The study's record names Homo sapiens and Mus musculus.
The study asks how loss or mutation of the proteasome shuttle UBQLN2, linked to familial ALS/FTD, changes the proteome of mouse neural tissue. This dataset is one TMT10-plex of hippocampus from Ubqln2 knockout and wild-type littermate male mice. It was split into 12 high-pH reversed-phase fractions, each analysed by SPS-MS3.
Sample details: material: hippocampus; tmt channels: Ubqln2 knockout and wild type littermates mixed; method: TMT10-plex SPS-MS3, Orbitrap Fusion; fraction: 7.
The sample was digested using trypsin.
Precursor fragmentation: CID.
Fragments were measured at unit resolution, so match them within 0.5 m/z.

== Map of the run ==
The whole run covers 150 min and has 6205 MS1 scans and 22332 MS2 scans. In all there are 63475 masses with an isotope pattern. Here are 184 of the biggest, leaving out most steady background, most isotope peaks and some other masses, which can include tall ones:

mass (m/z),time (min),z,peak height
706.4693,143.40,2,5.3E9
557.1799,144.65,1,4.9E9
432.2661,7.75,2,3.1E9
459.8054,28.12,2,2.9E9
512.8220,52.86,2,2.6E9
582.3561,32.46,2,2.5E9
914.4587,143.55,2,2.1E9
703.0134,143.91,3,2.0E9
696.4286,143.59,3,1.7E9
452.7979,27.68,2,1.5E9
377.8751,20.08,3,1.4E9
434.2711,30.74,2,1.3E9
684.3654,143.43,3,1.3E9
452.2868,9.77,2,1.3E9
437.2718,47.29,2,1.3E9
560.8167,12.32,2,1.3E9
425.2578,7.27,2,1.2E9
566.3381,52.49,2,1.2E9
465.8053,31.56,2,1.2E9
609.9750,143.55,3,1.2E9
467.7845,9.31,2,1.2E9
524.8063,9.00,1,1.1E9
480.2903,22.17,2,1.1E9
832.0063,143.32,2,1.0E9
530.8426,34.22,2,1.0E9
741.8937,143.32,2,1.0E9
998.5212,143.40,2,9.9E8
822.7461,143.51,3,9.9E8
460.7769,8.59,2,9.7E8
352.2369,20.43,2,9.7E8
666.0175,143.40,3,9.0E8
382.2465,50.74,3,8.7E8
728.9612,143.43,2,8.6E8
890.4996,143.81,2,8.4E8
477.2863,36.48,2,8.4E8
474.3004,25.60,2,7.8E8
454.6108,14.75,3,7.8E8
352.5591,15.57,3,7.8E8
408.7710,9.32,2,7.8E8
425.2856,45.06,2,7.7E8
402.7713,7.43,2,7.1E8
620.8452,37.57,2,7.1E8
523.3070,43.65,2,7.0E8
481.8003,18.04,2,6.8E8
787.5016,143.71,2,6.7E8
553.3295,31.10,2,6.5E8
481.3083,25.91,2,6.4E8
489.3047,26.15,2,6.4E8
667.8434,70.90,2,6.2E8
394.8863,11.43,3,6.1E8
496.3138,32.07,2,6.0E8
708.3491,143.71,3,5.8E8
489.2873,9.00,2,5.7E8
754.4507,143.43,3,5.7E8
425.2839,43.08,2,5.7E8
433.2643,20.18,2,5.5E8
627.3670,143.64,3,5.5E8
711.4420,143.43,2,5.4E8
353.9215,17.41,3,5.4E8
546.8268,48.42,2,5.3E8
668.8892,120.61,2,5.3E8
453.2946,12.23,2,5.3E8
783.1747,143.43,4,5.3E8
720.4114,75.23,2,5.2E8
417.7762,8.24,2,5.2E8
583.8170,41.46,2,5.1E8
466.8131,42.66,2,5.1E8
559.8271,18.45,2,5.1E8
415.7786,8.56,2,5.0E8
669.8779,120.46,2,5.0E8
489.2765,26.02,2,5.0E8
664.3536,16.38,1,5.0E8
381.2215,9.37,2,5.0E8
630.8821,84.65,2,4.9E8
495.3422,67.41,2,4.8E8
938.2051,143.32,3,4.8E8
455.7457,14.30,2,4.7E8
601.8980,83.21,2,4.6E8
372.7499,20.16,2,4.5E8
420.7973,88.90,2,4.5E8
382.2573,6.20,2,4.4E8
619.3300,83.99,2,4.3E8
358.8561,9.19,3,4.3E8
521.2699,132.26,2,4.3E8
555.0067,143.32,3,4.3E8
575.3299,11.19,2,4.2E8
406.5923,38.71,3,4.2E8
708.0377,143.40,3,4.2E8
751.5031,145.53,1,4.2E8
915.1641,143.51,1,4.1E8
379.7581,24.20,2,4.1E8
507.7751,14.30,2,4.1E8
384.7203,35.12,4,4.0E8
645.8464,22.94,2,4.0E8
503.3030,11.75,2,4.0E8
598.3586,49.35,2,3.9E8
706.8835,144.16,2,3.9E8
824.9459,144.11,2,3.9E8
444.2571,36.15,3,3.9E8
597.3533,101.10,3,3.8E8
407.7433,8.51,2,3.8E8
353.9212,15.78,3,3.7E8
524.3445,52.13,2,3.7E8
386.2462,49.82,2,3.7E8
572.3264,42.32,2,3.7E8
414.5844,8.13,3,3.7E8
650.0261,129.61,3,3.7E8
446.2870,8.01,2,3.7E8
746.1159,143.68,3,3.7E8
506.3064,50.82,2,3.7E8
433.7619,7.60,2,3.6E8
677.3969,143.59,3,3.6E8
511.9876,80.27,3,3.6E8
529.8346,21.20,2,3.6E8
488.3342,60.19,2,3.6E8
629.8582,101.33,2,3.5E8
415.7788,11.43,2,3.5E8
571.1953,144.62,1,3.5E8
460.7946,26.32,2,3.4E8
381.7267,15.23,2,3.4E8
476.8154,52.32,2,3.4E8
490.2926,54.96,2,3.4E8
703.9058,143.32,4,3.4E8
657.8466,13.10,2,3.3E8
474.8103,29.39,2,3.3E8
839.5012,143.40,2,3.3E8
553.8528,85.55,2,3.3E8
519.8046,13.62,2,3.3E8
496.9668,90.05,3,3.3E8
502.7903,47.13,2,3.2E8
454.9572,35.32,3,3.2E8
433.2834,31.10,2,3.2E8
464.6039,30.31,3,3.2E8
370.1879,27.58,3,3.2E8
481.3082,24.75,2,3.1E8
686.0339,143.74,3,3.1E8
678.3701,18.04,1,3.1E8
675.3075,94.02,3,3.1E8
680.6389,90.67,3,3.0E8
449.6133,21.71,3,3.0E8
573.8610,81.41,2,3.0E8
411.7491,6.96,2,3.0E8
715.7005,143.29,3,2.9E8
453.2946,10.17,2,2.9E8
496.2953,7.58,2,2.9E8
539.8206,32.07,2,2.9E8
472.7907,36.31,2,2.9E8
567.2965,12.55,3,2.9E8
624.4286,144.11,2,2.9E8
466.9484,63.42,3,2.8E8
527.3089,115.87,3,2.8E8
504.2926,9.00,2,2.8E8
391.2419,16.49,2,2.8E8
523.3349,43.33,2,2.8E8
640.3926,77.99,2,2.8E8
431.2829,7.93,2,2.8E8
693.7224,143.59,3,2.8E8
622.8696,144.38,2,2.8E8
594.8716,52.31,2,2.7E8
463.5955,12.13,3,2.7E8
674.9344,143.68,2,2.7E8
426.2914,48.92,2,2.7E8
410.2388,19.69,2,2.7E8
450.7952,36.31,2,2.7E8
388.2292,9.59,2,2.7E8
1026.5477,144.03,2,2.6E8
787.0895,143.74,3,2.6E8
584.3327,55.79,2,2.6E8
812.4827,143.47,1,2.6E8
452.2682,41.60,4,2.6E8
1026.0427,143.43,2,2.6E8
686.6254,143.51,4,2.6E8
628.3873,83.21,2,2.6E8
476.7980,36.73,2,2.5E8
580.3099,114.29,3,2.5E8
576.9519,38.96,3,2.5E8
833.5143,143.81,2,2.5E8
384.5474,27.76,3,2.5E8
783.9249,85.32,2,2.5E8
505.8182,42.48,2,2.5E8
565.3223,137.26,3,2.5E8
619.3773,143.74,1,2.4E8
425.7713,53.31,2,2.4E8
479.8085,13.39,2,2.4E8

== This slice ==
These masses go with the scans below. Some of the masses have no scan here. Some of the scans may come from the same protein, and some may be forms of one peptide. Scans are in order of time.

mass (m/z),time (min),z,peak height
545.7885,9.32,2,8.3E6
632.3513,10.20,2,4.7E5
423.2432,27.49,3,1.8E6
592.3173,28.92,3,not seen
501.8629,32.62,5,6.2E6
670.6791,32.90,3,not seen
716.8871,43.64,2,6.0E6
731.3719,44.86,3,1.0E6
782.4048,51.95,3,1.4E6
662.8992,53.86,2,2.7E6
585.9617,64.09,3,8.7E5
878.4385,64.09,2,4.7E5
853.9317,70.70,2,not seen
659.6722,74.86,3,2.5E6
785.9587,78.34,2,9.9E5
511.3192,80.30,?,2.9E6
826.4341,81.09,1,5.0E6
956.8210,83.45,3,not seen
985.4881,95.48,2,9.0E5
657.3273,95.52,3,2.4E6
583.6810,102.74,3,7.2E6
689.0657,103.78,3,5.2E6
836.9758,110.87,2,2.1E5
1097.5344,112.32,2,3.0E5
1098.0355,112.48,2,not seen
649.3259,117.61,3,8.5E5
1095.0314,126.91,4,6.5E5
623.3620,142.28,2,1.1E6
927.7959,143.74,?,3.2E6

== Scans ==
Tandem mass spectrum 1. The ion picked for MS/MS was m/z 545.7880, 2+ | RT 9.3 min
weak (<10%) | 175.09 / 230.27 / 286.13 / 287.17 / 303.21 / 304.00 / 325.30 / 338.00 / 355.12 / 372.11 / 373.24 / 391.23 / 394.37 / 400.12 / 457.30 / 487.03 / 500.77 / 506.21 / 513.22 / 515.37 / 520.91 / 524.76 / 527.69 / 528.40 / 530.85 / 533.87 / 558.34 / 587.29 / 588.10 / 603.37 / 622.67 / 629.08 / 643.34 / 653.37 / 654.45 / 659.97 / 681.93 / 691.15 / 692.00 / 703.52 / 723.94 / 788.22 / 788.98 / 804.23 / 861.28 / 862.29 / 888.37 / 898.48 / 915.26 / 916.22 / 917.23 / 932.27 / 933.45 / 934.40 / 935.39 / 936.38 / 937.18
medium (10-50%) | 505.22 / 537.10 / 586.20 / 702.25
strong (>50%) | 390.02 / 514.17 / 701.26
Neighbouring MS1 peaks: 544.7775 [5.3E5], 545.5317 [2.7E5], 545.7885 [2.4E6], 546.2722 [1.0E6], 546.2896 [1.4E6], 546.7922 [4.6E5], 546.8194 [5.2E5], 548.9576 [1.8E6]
Candidate: [+229.1629]-GLGEDSQR (prob. 0.99)
Peak annotations:
701.26,b5
390.02,y3
586.20,b4
702.25,b5 13C
505.22,y4
916.22,b7
788.22,b6
175.09,y1
917.23,b7 13C
400.12,b2
691.15,y6
287.17,b1
506.21,y4 13C
888.37,a7
587.29,b4 13C

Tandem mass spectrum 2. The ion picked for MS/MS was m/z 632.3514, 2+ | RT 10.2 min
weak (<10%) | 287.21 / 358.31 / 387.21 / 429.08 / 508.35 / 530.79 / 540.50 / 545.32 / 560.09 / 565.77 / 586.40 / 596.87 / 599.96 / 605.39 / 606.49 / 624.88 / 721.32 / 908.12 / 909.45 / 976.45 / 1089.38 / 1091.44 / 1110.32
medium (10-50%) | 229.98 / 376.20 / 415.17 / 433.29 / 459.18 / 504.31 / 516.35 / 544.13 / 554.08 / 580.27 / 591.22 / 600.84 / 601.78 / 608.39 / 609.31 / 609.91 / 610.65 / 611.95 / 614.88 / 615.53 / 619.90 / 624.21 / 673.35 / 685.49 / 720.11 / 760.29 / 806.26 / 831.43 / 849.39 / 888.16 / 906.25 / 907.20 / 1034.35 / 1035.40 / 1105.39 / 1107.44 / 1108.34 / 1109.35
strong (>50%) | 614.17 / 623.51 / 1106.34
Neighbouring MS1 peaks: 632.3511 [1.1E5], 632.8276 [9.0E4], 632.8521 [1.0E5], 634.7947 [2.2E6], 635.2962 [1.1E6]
Candidate: [+229.1629]-GQEESAGK[+229.1629] (prob. 0.99)
Peak annotations:
623.51,prec-H2O++
591.22,y4
544.13,b3
720.11,y5
415.17,b2
673.35,b4
376.20,y1
504.31,y3
849.39,y6
433.29,y2
831.43,b6
888.16,b7
760.29,b5
516.35,a3
287.21,b1
545.32,b3 13C
387.21,a2
358.31,y1-H2O

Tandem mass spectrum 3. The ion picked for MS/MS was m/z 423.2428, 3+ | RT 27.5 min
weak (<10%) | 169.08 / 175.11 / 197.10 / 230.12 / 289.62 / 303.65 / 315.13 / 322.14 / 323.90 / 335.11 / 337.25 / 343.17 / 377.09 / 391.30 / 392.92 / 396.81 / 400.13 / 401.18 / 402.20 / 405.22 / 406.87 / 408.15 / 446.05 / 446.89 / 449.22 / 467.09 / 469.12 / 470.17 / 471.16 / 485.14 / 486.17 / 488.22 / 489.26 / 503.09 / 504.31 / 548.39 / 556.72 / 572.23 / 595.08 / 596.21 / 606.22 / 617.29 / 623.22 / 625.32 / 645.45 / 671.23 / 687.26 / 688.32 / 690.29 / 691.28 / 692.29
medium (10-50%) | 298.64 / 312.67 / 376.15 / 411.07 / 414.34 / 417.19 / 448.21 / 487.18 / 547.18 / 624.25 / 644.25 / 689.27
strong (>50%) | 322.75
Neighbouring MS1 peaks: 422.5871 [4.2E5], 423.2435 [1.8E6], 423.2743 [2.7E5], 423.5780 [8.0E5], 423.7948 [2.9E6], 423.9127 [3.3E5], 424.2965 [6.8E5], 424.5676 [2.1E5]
Candidate: [+229.1629]-VASHPVLC[+57.0215]R (prob. 0.95)
Peak annotations:
322.75,y5++
624.25,b4
644.25,y5
448.21,y3
411.07,b6++
312.67,b4++
487.18,b3
417.19,prec-H2O+++
547.18,y4 or b8++
645.45,y5 13C
625.32,b4 13C
400.13,b2
488.22,b3 13C
175.11,y1
449.22,y3 13C
335.11,y2

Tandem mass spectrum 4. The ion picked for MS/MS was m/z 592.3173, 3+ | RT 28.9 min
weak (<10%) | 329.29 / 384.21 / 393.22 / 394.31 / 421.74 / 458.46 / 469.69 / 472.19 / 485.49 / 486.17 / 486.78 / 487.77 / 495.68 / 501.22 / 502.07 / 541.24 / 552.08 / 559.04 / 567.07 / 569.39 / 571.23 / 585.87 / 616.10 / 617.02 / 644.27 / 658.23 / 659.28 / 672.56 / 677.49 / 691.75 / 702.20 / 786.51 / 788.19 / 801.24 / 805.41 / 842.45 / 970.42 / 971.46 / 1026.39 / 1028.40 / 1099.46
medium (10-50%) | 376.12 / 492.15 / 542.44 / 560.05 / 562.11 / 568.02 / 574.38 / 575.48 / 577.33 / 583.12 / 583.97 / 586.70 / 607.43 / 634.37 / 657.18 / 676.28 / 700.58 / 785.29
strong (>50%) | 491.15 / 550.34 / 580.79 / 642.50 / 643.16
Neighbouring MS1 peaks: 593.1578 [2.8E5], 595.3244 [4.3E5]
Candidate: [+229.1629]-EIGQQGQENADK[+229.1629] (prob. 0.99)
Peak annotations:
643.16,b10++
491.15,y2
550.34,b8++
376.12,y1
562.11,y3
785.29,b5
607.43,b9++
492.15,y2 13C
676.28,y4
560.05,y8++
657.18,b4
393.22,b5++
485.49,b7++
495.68,y7++
805.41,y5
501.22,a3
970.42,b7
842.45,b6
1099.46,b8
472.19,b2
421.74,b6++
971.46,b7 13C

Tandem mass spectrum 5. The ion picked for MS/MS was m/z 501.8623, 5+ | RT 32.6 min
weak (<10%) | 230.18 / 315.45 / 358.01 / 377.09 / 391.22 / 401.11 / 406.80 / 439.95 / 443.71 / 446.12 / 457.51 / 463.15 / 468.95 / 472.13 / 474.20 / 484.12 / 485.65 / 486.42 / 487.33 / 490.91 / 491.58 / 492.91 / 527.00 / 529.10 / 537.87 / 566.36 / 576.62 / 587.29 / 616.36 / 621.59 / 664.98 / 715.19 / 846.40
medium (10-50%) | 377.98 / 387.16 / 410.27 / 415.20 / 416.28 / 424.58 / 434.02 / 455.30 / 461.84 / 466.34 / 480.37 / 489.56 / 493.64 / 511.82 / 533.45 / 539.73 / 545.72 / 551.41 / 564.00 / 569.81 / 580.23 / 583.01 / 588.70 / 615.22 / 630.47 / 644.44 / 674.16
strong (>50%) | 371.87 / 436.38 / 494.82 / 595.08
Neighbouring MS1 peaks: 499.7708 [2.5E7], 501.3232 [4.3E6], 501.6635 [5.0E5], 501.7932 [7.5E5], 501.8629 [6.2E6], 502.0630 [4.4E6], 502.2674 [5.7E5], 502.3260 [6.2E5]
Candidate: [+229.1629]-QGGGDHQIHSASDDEIPRK[+229.1629] (prob. 0.99)
Peak annotations:
595.08,y8++
371.87,y4++
436.38,y5++
674.16,y10++
545.72,b14+++
630.47,y9++
644.44,b5
455.30,b7++ or b3-NH3
387.16,a2 or b9+++
580.23,b9++
511.82,b8++
551.41,y7++
415.20,b2
472.13,b3

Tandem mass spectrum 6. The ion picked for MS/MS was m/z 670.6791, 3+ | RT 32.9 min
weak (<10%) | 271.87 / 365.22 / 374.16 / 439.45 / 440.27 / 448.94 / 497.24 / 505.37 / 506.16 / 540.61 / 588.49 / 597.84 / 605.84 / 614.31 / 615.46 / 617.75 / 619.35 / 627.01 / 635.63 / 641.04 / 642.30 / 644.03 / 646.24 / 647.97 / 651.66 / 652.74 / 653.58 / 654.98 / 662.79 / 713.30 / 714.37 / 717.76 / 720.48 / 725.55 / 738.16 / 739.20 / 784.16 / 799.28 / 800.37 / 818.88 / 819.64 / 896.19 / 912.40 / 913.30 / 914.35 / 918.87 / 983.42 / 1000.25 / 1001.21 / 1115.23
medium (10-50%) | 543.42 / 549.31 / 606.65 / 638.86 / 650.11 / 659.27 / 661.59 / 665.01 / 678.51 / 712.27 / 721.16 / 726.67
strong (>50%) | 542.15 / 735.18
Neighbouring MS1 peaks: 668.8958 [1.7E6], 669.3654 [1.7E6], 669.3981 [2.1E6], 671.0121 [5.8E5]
Candidate: [+229.1629]-EHLESANSNSGIPAAQR (prob. 0.99)
Peak annotations:
735.18,b12++
542.15,y5
650.11,b10++
549.31,b8++
678.51,b11++
606.65,b9++
712.27,y7
713.30,y7 13C
799.28,y8
913.30,y9
800.37,y8 13C
738.16,b4
374.16,y3
818.88,b14++
1000.25,y10

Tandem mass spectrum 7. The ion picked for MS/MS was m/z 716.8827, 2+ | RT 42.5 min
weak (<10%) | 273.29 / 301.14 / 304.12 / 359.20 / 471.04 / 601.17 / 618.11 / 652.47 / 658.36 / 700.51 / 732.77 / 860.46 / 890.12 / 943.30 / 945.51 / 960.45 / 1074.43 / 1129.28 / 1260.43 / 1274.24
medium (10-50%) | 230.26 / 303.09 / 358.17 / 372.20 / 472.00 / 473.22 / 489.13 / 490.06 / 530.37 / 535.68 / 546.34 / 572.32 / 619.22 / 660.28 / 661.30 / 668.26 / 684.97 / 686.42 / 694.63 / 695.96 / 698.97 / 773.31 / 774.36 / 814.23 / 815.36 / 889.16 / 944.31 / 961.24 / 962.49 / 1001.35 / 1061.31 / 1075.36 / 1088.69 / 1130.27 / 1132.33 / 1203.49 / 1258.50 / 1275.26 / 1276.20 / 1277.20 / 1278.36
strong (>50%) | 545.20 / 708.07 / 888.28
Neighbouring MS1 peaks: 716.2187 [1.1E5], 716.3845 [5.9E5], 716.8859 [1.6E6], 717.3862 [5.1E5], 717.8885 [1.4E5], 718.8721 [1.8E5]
Candidate: [+229.1629]-AATGGADDLSAVR (prob. 0.99)
Peak annotations:
545.20,y5
888.28,b8
708.07,prec-H2O++
660.28,y6
773.31,b7
889.16,b8 13C
1258.50,b12
546.34,y5 13C
1132.33,y12
774.36,b7 13C
473.22,b3
372.20,b2
1061.31,y11
1001.35,b9
661.30,y6 13C
301.14,b1
960.45,y10
860.46,a8
658.36,b6
943.30,y10-NH3

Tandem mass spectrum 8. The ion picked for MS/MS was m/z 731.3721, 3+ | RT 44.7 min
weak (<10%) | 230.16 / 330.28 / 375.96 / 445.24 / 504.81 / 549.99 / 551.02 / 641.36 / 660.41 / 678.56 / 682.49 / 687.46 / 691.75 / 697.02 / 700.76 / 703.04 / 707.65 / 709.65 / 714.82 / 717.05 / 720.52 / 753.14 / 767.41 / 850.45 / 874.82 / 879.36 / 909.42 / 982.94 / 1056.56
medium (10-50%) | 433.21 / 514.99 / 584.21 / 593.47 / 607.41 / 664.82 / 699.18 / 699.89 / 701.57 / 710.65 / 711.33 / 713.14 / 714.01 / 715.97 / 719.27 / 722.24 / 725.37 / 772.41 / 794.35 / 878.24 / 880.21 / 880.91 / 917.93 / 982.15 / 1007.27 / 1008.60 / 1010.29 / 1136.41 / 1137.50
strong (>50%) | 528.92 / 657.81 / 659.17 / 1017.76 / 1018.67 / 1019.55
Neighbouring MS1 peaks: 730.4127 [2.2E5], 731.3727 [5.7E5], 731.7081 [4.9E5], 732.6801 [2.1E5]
Candidate: [+229.1629]-GASC[+57.0215]SGEEEGARLPEGK[+229.1629] (prob. 0.99)
Peak annotations:
528.92,y8++
659.17,y4
657.81,y10++
593.47,y9++
710.65,b12++
1136.41,b9
433.21,y2
1007.27,b8
880.21,b15++
917.93,y15++
725.37,prec-H2O+++
878.24,b7
772.41,y5
722.24,y11++
794.35,y13++
1137.50,b9 13C
584.21,y9-H2O++
767.41,b13++
879.36,b7 13C
874.82,y14++
641.36,y4-H2O
1056.56,y8
445.24,b3

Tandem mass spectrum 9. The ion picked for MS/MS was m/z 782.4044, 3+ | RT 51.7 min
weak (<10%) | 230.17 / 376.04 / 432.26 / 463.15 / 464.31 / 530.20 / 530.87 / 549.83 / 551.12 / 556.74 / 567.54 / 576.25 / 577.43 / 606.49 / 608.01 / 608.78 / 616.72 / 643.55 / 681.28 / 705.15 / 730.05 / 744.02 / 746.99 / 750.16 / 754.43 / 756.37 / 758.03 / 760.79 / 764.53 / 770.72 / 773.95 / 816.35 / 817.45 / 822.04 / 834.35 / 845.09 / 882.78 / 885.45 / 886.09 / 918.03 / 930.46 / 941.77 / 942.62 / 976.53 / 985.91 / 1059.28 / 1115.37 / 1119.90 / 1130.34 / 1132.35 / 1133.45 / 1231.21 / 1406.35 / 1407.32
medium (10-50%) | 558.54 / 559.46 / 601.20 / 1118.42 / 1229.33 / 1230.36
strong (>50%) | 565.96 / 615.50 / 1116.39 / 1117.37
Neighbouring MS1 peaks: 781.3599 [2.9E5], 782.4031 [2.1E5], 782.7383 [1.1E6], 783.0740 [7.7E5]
Candidate: [+229.1629]-GSHGTSSSEAVPGQEELSK[+229.1629] (prob. 0.99)
Peak annotations:
565.96,b10++
615.50,b11++
1116.39,y8
558.54,y8++
1229.33,b11
463.15,y2
576.25,y3
530.20,b9++
376.04,y1
705.15,y4
834.35,y5
1059.28,b9
941.77,b17++
577.43,y3 13C
885.45,b16++
1130.34,b10
816.35,y5-H2O

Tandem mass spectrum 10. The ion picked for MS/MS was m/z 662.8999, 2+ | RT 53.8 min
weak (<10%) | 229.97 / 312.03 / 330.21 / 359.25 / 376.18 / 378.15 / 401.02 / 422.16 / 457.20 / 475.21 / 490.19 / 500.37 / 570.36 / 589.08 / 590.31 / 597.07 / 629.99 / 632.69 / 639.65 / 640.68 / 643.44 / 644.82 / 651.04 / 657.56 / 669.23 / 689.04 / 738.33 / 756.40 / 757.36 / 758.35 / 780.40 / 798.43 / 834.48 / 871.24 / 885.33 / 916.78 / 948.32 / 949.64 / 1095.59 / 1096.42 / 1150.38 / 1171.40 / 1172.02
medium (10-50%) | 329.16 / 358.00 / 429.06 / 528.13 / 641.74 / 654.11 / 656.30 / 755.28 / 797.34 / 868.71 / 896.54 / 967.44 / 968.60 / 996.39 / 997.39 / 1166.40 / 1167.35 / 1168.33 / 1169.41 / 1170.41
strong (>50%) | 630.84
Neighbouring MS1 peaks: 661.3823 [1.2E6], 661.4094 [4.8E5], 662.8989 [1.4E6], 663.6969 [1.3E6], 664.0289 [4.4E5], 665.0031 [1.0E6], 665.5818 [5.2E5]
Candidate: [+229.1629]-QAVQVLQPGR (prob. 0.99)
Peak annotations:
654.11,prec-H2O++
996.39,b7
967.44,y9
429.06,b2
896.54,y8
358.00,b1
329.16,y3
656.30,b4
797.34,y7
755.28,b5
528.13,b3
997.39,b7 13C
968.60,y9 13C
312.03,y3-NH3
570.36,y5
1150.38,b9
401.02,a2
457.20,y4
669.23,y6
500.37,a3
738.33,b5-NH3
780.40,y7-NH3
756.40,b5 13C
798.43,y7 13C

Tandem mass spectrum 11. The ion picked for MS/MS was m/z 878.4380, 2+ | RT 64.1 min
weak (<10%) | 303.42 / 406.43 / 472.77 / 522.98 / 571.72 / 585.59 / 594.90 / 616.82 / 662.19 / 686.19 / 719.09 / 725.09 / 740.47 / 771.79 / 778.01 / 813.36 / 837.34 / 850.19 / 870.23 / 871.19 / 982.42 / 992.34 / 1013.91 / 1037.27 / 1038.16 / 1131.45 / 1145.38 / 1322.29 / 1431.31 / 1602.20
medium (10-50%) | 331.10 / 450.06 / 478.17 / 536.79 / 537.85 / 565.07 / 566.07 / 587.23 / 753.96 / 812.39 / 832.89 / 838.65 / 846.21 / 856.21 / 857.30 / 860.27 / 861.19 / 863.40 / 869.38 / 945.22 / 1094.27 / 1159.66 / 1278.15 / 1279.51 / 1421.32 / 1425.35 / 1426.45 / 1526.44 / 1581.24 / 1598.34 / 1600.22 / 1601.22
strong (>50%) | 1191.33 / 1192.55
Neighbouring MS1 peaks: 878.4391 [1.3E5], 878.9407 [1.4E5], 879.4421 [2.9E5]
Candidate: [+229.1629]-TFSPGPQSQYVC[+57.0215]R (prob. 0.99)
Peak annotations:
1191.33,y10
565.07,b3
869.38,prec-H2O++
1278.15,y11
331.10,b1
1425.35,y12
478.17,b2
566.07,b3 13C
1426.45,y12 13C
1421.32,b11
1094.27,y9
587.23,y10-H2O++
812.39,y6
450.06,a2
1037.27,y8
719.09,b5
725.09,y5
662.19,b4
406.43,y6++
1038.16,y8 13C
1131.45,a9
813.36,y6 13C
1322.29,b10

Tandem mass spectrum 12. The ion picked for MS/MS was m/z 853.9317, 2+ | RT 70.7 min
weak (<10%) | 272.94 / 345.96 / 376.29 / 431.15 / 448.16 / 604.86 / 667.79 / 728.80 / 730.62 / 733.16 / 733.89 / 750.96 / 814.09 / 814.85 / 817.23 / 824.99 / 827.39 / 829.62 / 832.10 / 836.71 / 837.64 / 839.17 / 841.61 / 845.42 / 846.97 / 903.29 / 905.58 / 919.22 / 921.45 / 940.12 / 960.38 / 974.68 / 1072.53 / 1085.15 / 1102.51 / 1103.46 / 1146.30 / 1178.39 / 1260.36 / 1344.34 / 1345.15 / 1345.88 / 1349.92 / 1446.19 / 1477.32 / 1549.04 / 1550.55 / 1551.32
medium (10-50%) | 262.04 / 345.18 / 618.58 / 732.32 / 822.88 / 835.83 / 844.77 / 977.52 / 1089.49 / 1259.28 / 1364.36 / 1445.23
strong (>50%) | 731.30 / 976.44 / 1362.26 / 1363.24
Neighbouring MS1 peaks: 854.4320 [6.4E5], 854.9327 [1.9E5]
Candidate: [+229.1629]-DPYQQDLGIGESR (prob. 0.99)
Peak annotations:
1362.26,y12
731.30,y7
976.44,b6
1363.24,y12 13C
345.18,b1
732.32,y7 13C
977.52,b6 13C
844.77,prec-H2O++
1259.28,b9
1089.49,b7
262.04,y2
1146.30,b8
448.16,y4
1260.36,b9 13C
1072.53,b7-NH3
431.15,y4-NH3
1102.51,y10

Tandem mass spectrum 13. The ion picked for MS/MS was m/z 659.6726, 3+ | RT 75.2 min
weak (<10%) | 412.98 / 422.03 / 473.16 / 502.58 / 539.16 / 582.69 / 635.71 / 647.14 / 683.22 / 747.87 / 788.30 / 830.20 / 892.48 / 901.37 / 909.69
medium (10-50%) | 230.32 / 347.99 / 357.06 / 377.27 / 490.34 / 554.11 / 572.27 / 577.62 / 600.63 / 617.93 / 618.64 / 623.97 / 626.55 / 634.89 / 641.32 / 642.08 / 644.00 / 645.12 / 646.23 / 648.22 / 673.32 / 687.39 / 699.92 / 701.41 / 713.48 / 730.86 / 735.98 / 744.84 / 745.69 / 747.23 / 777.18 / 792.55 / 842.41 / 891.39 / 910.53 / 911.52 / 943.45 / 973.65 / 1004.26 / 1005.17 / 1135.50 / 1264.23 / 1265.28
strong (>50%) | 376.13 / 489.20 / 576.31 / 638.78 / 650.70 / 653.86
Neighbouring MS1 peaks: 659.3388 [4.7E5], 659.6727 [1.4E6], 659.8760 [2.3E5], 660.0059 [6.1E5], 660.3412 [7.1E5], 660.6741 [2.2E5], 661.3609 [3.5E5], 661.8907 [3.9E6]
Candidate: [+229.1629]-ESSDENLMEHSLK[+229.1629] (prob. 0.99)
Peak annotations:
653.86,prec-H2O+++
576.31,y3
376.13,y1
489.20,y2
701.41,b10++
713.48,y4
744.84,b11++
891.39,b6
648.22,b4
1004.26,b7
1135.50,b8
490.34,y2 13C
735.98,b11-H2O++
600.63,y8++
377.27,y1 13C
842.41,y5
777.18,b5
973.65,y6
892.48,b6 13C
502.58,b7++

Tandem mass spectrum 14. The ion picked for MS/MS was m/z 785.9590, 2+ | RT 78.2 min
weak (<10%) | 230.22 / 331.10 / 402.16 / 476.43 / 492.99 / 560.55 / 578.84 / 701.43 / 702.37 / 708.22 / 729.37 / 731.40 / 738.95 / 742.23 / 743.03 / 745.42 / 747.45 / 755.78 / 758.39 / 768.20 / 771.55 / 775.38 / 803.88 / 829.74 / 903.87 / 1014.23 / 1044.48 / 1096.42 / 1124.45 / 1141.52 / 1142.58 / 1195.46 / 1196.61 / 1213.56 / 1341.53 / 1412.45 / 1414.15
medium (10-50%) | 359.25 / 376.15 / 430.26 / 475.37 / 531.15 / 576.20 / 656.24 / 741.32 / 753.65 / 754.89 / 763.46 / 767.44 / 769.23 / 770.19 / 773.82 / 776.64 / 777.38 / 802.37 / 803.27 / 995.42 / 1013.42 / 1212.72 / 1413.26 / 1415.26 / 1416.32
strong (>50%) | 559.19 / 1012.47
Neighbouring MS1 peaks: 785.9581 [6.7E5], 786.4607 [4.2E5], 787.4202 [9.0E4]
Candidate: [+229.1629]-EAEPLPETVK[+229.1629] (prob. 0.50) or [+229.1629]-EAEPIPETVK[+229.1629] (prob. 0.50)
Peak annotations, taking the likeliest candidate:
1012.47,y7
559.19,b3
802.37,y5
769.23,b5
770.19,b5 13C
1013.42,y7 13C
776.64,prec-H2O++
531.15,a3
576.20,y3
359.25,b1
430.26,b2
376.15,y1
475.37,y2
995.42,b7
656.24,b4
741.32,a5
803.27,y5 13C
1212.72,y9
1195.46,b9
331.10,a1
402.16,a2
1124.45,y8-NH3
1196.61,b9 13C
1141.52,y8
1213.56,y9 13C
476.43,y2 13C
1096.42,b8

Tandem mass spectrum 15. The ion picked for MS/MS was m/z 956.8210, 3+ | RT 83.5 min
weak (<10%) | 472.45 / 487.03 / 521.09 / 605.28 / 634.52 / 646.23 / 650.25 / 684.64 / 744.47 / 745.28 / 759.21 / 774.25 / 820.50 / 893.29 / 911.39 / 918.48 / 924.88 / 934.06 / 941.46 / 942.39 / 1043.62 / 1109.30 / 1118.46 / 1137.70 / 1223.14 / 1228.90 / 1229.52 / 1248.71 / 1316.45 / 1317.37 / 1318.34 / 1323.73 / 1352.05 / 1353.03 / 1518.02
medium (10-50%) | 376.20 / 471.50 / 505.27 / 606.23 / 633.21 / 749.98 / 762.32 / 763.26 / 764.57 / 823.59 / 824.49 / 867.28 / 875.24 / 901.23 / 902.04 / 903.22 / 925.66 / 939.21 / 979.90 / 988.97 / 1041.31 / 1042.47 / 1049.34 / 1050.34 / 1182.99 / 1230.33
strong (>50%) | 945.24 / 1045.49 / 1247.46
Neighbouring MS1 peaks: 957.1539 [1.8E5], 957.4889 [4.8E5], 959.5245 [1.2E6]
Candidate: [+229.1629]-SQNSPQAVSTSSLESSSSIEQEK[+229.1629] (prob. 0.99)
Peak annotations:
1247.46,b22++
945.24,b17-H2O++ or y6-NH3
1045.49,b19-H2O++ or b19-NH3++
376.20,y1
762.32,y4
1041.31,b8
823.59,b14++
633.21,y3
749.98,b13-H2O++
867.28,b15++
505.27,y2
1182.99,b21++
875.24,y5
763.26,y4 13C
1049.34,y7
901.23,b16-H2O++
1050.34,y7 13C
820.50,y13++
942.39,b7
646.23,b4
1316.45,b11
1229.52,b10
487.03,y2-H2O
1109.30,b20-H2O++

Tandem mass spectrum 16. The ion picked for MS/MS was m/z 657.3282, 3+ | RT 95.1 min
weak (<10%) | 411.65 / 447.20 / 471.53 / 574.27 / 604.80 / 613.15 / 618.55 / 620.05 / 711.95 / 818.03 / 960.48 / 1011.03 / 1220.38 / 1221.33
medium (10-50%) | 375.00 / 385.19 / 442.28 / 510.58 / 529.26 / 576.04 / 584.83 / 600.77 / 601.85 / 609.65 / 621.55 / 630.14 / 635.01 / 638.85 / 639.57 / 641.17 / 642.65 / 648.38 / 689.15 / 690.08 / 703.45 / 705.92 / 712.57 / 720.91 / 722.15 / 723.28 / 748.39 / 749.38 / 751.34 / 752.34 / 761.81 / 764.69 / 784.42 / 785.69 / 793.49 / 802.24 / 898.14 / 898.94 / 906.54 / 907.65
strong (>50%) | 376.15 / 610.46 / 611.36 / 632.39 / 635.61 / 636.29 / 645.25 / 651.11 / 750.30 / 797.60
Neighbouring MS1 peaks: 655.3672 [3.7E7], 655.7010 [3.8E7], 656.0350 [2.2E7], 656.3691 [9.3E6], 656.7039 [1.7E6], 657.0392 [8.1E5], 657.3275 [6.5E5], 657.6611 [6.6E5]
Candidate: [+229.1629]-SC[+57.0215]VSSPYGTLC[+57.0215]SGPLR (prob. 0.99)
Peak annotations:
632.39,b10-H2O++
645.25,b4-H2O or y12-H2O++
750.30,b5
641.17,b10++
689.15,y6
751.34,b5 13C
385.19,y3
442.28,y4
793.49,b13++
584.83,b9++
784.42,b13-H2O++ or y7-H2O
529.26,y5
690.08,y6 13C
802.24,y7
1220.38,y11
1221.33,y11 13C
960.48,y9

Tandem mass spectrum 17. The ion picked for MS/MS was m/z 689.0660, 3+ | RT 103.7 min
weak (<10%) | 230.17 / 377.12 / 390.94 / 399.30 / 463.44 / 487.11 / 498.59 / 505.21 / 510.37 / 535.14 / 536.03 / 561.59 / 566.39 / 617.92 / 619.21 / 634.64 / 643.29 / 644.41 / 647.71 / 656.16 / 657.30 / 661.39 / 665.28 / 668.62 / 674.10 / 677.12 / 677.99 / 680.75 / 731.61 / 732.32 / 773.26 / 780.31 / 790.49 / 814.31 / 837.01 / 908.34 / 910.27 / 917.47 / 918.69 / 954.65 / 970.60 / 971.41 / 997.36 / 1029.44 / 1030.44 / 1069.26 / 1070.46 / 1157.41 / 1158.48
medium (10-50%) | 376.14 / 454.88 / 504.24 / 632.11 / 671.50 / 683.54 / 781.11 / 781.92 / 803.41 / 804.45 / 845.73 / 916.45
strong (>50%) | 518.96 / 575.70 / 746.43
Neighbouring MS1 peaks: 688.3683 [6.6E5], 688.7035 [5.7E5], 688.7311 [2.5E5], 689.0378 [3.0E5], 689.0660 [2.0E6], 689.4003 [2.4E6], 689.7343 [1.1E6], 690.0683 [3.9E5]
Candidate: [+229.1629]-AGGVEHQQLLDLAQK[+229.1629] (prob. 0.99)
Peak annotations:
575.70,b9++
518.96,b8++
781.92,b13++
632.11,b10++
504.24,y2
845.73,b14++ or y13-H2O++
803.41,y5
454.88,b7++
376.14,y1
804.45,y5 13C
916.45,y6
505.21,y2 13C
643.29,b5 or y9++
780.31,b6
680.75,b11-NH3++ or b11-H2O++
377.12,y1 13C
908.34,b7

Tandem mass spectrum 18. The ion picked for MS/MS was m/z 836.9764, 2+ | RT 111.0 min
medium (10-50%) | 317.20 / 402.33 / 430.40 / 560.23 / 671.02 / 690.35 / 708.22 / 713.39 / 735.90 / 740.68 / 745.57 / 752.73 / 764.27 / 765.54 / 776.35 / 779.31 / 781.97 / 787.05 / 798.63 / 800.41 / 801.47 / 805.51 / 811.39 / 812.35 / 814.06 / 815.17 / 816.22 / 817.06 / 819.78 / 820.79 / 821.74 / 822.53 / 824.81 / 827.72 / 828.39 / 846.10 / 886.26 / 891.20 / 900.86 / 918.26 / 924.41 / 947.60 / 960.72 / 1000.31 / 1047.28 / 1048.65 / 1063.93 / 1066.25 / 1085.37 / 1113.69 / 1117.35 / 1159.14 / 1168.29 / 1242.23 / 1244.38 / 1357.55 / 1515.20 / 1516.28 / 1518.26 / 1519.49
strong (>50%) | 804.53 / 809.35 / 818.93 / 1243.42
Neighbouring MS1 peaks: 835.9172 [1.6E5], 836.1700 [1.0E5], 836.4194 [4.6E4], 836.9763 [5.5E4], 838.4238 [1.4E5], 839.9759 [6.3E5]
Candidate: [+229.1629]-SLPVSGTLEQVASR (prob. 0.90)
Peak annotations:
1243.42,y12
1244.38,y12 13C
960.72,y9
430.40,b2
317.20,b1
1113.69,b9
560.23,y5
713.39,b5
1047.28,y10
402.33,a2

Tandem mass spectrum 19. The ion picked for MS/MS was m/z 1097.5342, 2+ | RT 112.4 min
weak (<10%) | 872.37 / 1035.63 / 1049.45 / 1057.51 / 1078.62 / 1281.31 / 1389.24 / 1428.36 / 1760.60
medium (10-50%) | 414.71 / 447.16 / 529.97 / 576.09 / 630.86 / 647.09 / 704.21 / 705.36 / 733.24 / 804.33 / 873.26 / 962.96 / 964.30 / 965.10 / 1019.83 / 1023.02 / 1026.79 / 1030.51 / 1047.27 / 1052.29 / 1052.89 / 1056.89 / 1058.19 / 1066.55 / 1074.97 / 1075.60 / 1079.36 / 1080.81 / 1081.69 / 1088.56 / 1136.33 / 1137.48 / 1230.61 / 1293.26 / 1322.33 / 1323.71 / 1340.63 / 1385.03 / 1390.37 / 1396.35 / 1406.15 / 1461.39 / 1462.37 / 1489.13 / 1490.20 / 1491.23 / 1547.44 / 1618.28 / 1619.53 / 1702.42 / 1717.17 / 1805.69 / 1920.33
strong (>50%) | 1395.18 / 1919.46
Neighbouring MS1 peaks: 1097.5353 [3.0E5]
Candidate: [+229.1629]-C[+57.0215]SVAGPAWATC[+57.0215]AGALTDTR (prob. 0.99)
Peak annotations:
704.21,b5
1618.28,y16
1547.44,y15
576.09,b3
1136.33,y11
647.09,b4
1461.39,b12
1047.27,y10-H2O
804.33,y8
1058.19,b8
1322.33,y12
705.36,b5 13C
1702.42,b15
1462.37,b12 13C
964.30,y9
733.24,y7
1137.48,y11 13C
1088.56,prec-H2O++
1390.37,b11
872.37,b7

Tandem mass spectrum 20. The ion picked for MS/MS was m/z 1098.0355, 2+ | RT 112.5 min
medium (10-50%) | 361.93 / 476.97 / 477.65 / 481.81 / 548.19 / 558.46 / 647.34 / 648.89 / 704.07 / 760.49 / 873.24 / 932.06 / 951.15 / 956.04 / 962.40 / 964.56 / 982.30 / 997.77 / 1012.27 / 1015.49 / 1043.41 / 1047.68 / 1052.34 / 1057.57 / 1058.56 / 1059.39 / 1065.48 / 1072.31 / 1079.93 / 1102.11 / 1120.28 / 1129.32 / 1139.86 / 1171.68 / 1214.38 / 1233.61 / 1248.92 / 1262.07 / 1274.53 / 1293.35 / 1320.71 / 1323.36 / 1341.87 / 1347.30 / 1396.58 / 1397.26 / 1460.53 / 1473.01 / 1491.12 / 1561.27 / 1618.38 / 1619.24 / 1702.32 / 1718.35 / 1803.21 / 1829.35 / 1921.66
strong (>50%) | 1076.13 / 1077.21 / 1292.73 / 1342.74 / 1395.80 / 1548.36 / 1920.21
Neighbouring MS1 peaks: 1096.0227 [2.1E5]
Candidate: [+229.1629]-C[+57.0215]SVAGPAWATC[+57.0215]AGALTDTR selected as M+1 (prob. 0.50) or anything else (prob. 0.50)
Peak annotations:
1129.32,b9
1065.48,y10
1058.56,b8
548.19,a3
1059.39,b8 13C
647.34,b4
558.46,b3-H2O
476.97,b2
964.56,y9

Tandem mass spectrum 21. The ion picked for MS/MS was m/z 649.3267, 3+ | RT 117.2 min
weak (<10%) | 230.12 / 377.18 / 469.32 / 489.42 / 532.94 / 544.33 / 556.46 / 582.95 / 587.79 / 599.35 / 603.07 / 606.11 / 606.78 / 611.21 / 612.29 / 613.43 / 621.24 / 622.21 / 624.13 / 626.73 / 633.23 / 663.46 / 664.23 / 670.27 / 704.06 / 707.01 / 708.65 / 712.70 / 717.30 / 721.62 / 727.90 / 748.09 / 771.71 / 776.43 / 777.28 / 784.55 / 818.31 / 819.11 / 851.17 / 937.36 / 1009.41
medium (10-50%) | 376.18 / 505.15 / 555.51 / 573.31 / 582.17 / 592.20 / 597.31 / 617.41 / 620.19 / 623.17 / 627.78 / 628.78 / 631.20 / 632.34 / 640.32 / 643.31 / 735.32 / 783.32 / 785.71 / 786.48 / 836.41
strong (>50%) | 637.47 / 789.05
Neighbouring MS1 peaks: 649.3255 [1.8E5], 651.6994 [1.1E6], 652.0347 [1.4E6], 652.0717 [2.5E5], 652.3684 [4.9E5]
Candidate: [+229.1629]-FVFC[+57.0215]PETTDDEK[+229.1629] (prob. 0.99)
Peak annotations:
376.18,y1
597.31,b8-H2O++
783.32,b4
643.31,prec-H2O+++
735.32,y4
785.71,b11++ or y11++
505.15,y2 or b6++
620.19,y3
555.51,b7++
623.17,b3
573.31,y8-H2O++
836.41,y5
582.17,y8++
721.62,b10++
469.32,y6++
664.23,b9++
1009.41,b6
621.24,y3 13C
818.31,y5-H2O
624.13,b3 13C
717.30,y4-H2O
937.36,y6

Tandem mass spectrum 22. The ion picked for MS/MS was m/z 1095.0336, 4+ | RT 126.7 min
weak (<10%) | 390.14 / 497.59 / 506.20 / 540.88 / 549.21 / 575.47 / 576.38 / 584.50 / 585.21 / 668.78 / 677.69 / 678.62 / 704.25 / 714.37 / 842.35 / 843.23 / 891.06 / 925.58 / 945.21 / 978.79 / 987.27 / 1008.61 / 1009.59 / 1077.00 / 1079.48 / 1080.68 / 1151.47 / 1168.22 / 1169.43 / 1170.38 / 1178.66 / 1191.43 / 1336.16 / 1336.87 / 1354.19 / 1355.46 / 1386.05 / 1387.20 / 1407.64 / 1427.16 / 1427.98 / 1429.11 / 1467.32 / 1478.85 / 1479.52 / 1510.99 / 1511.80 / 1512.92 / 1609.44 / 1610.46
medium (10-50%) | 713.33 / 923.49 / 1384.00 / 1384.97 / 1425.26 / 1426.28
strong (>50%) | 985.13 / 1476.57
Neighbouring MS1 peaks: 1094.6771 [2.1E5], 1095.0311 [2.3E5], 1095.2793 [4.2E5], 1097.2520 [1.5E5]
Candidate: [+229.1629]-C[+57.0215]PPEEPASAWAPSPPPVPAPSSK[+229.1629]EEEEEEEEGDK[+229.1629] selected as M+1 (prob. 0.90)
Peak annotations:
1476.57,y23++
923.49,y21+++
1384.00,y21++
713.33,b4
1008.61,y24+++
714.37,b4 13C
842.35,b5
843.23,b5 13C
1511.80,y24++

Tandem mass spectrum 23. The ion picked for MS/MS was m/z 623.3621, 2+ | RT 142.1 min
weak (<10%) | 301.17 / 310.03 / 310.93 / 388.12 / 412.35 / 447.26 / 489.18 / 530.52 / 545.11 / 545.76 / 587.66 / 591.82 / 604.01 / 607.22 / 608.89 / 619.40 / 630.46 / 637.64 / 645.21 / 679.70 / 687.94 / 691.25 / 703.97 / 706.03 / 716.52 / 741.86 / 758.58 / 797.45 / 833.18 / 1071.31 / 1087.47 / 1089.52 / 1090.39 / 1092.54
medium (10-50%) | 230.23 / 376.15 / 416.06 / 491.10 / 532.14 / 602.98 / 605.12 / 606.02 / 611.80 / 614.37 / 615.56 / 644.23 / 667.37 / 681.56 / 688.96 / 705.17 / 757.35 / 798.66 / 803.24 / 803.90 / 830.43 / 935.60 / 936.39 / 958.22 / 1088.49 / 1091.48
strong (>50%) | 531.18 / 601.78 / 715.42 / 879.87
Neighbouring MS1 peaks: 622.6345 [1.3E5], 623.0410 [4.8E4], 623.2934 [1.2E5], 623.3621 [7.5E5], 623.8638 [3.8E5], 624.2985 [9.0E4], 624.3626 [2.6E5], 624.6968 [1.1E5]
Candidate: [+229.1629]-WDLISNLR (prob. 0.98)
Peak annotations:
531.18,b2
715.42,y6
614.37,prec-H2O++
644.23,b3
757.35,b4
830.43,y7
416.06,b1 or y7++
532.14,b2 13C
489.18,y4
716.52,y6 13C
645.21,b3 13C
388.12,a1

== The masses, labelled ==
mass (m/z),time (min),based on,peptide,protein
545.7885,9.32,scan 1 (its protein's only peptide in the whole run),[+229.1629]-GLGEDSQR,Man2c1 (rests on one peptide)
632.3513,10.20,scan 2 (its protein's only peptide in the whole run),[+229.1629]-GQEESAGK[+229.1629],Slc2a12 (rests on one peptide)
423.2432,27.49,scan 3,[+229.1629]-VASHPVLC[+57.0215]R,Snx4
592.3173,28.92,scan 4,[+229.1629]-EIGQQGQENADK[+229.1629],Skt
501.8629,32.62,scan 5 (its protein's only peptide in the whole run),[+229.1629]-QGGGDHQIHSASDDEIPRK[+229.1629],Btbd8 (rests on one peptide)
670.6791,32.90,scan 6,[+229.1629]-EHLESANSNSGIPAAQR,C2cd5
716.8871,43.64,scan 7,[+229.1629]-AATGGADDLSAVR,Fhip1b
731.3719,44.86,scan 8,[+229.1629]-GASC[+57.0215]SGEEEGARLPEGK[+229.1629],Rab11fip5
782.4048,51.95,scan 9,[+229.1629]-GSHGTSSSEAVPGQEELSK[+229.1629],Rab11fip5
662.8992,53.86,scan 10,[+229.1629]-QAVQVLQPGR,Fhip1b
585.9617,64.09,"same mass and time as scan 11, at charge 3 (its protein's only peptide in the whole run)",[+229.1629]-TFSPGPQSQYVC[+57.0215]R,Wwc1 (rests on one peptide)
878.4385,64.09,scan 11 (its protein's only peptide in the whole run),[+229.1629]-TFSPGPQSQYVC[+57.0215]R,Wwc1 (rests on one peptide)
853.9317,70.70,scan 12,[+229.1629]-DPYQQDLGIGESR,Bmpr2
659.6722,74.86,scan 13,[+229.1629]-ESSDENLMEHSLK[+229.1629],Bmpr2
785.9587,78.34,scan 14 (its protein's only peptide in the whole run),[+229.1629]-EAEPLPETVK[+229.1629] (I or L uncertain),Med6 (rests on one peptide)
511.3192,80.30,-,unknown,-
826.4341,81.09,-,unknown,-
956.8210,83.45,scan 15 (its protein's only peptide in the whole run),[+229.1629]-SQNSPQAVSTSSLESSSSIEQEK[+229.1629],Sbf2 (rests on one peptide)
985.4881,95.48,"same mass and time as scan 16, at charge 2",[+229.1629]-SC[+57.0215]VSSPYGTLC[+57.0215]SGPLR,Adgrb2
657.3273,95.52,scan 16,[+229.1629]-SC[+57.0215]VSSPYGTLC[+57.0215]SGPLR,Adgrb2
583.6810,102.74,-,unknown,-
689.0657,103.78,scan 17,[+229.1629]-AGGVEHQQLLDLAQK[+229.1629],Uqcrc1
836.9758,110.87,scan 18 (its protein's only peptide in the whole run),[+229.1629]-SLPVSGTLEQVASR,Wiz (or a close relative) (rests on one peptide)
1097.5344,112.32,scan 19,[+229.1629]-C[+57.0215]SVAGPAWATC[+57.0215]AGALTDTR,Adgrb2
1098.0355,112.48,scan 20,[+229.1629]-C[+57.0215]SVAGPAWATC[+57.0215]AGALTDTR selected as M+1 (uncertain),"Adgrb2, if the peptide is right"
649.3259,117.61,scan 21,[+229.1629]-FVFC[+57.0215]PETTDDEK[+229.1629],Rabgef1
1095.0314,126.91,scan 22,[+229.1629]-C[+57.0215]PPEEPASAWAPSPPPVPAPSSK[+229.1629]EEEEEEEEGDK[+229.1629] selected as M+1,Skt
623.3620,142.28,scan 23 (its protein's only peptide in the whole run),[+229.1629]-WDLISNLR,Mboat2 (rests on one peptide)
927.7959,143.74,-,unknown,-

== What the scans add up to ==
- Scans 4 and 22: 2 peptides of Sickle tail protein (Skt, A2AQ25). These scans cover residues 1101-1134 and 1310-1321 of its 1946 residues.
- Scans 7 and 10: 2 peptides of FHF complex subunit HOOK-interacting protein 1B (Fhip1b, Q3U2I3). These scans cover residues 58-70 and 880-889 of its 975 residues.
- Scans 8 and 9: 2 peptides of Rab11 family-interacting protein 5 (Rab11fip5, Q8R361). These scans cover residues 390-408 and 412-428 of its 645 residues.
- Scans 12 and 13: 2 peptides of Bone morphogenetic protein receptor type-2 (Bmpr2, O35607). These scans cover residues 38-50 and 679-691 of its 1038 residues.
- Scans 16 and 19: 2 peptides of Adhesion G protein-coupled receptor B2 (Adgrb2, Q8CGM1). These scans cover residues 326-341 and 437-455 of its 1561 residues. Scan 20 may belong here too.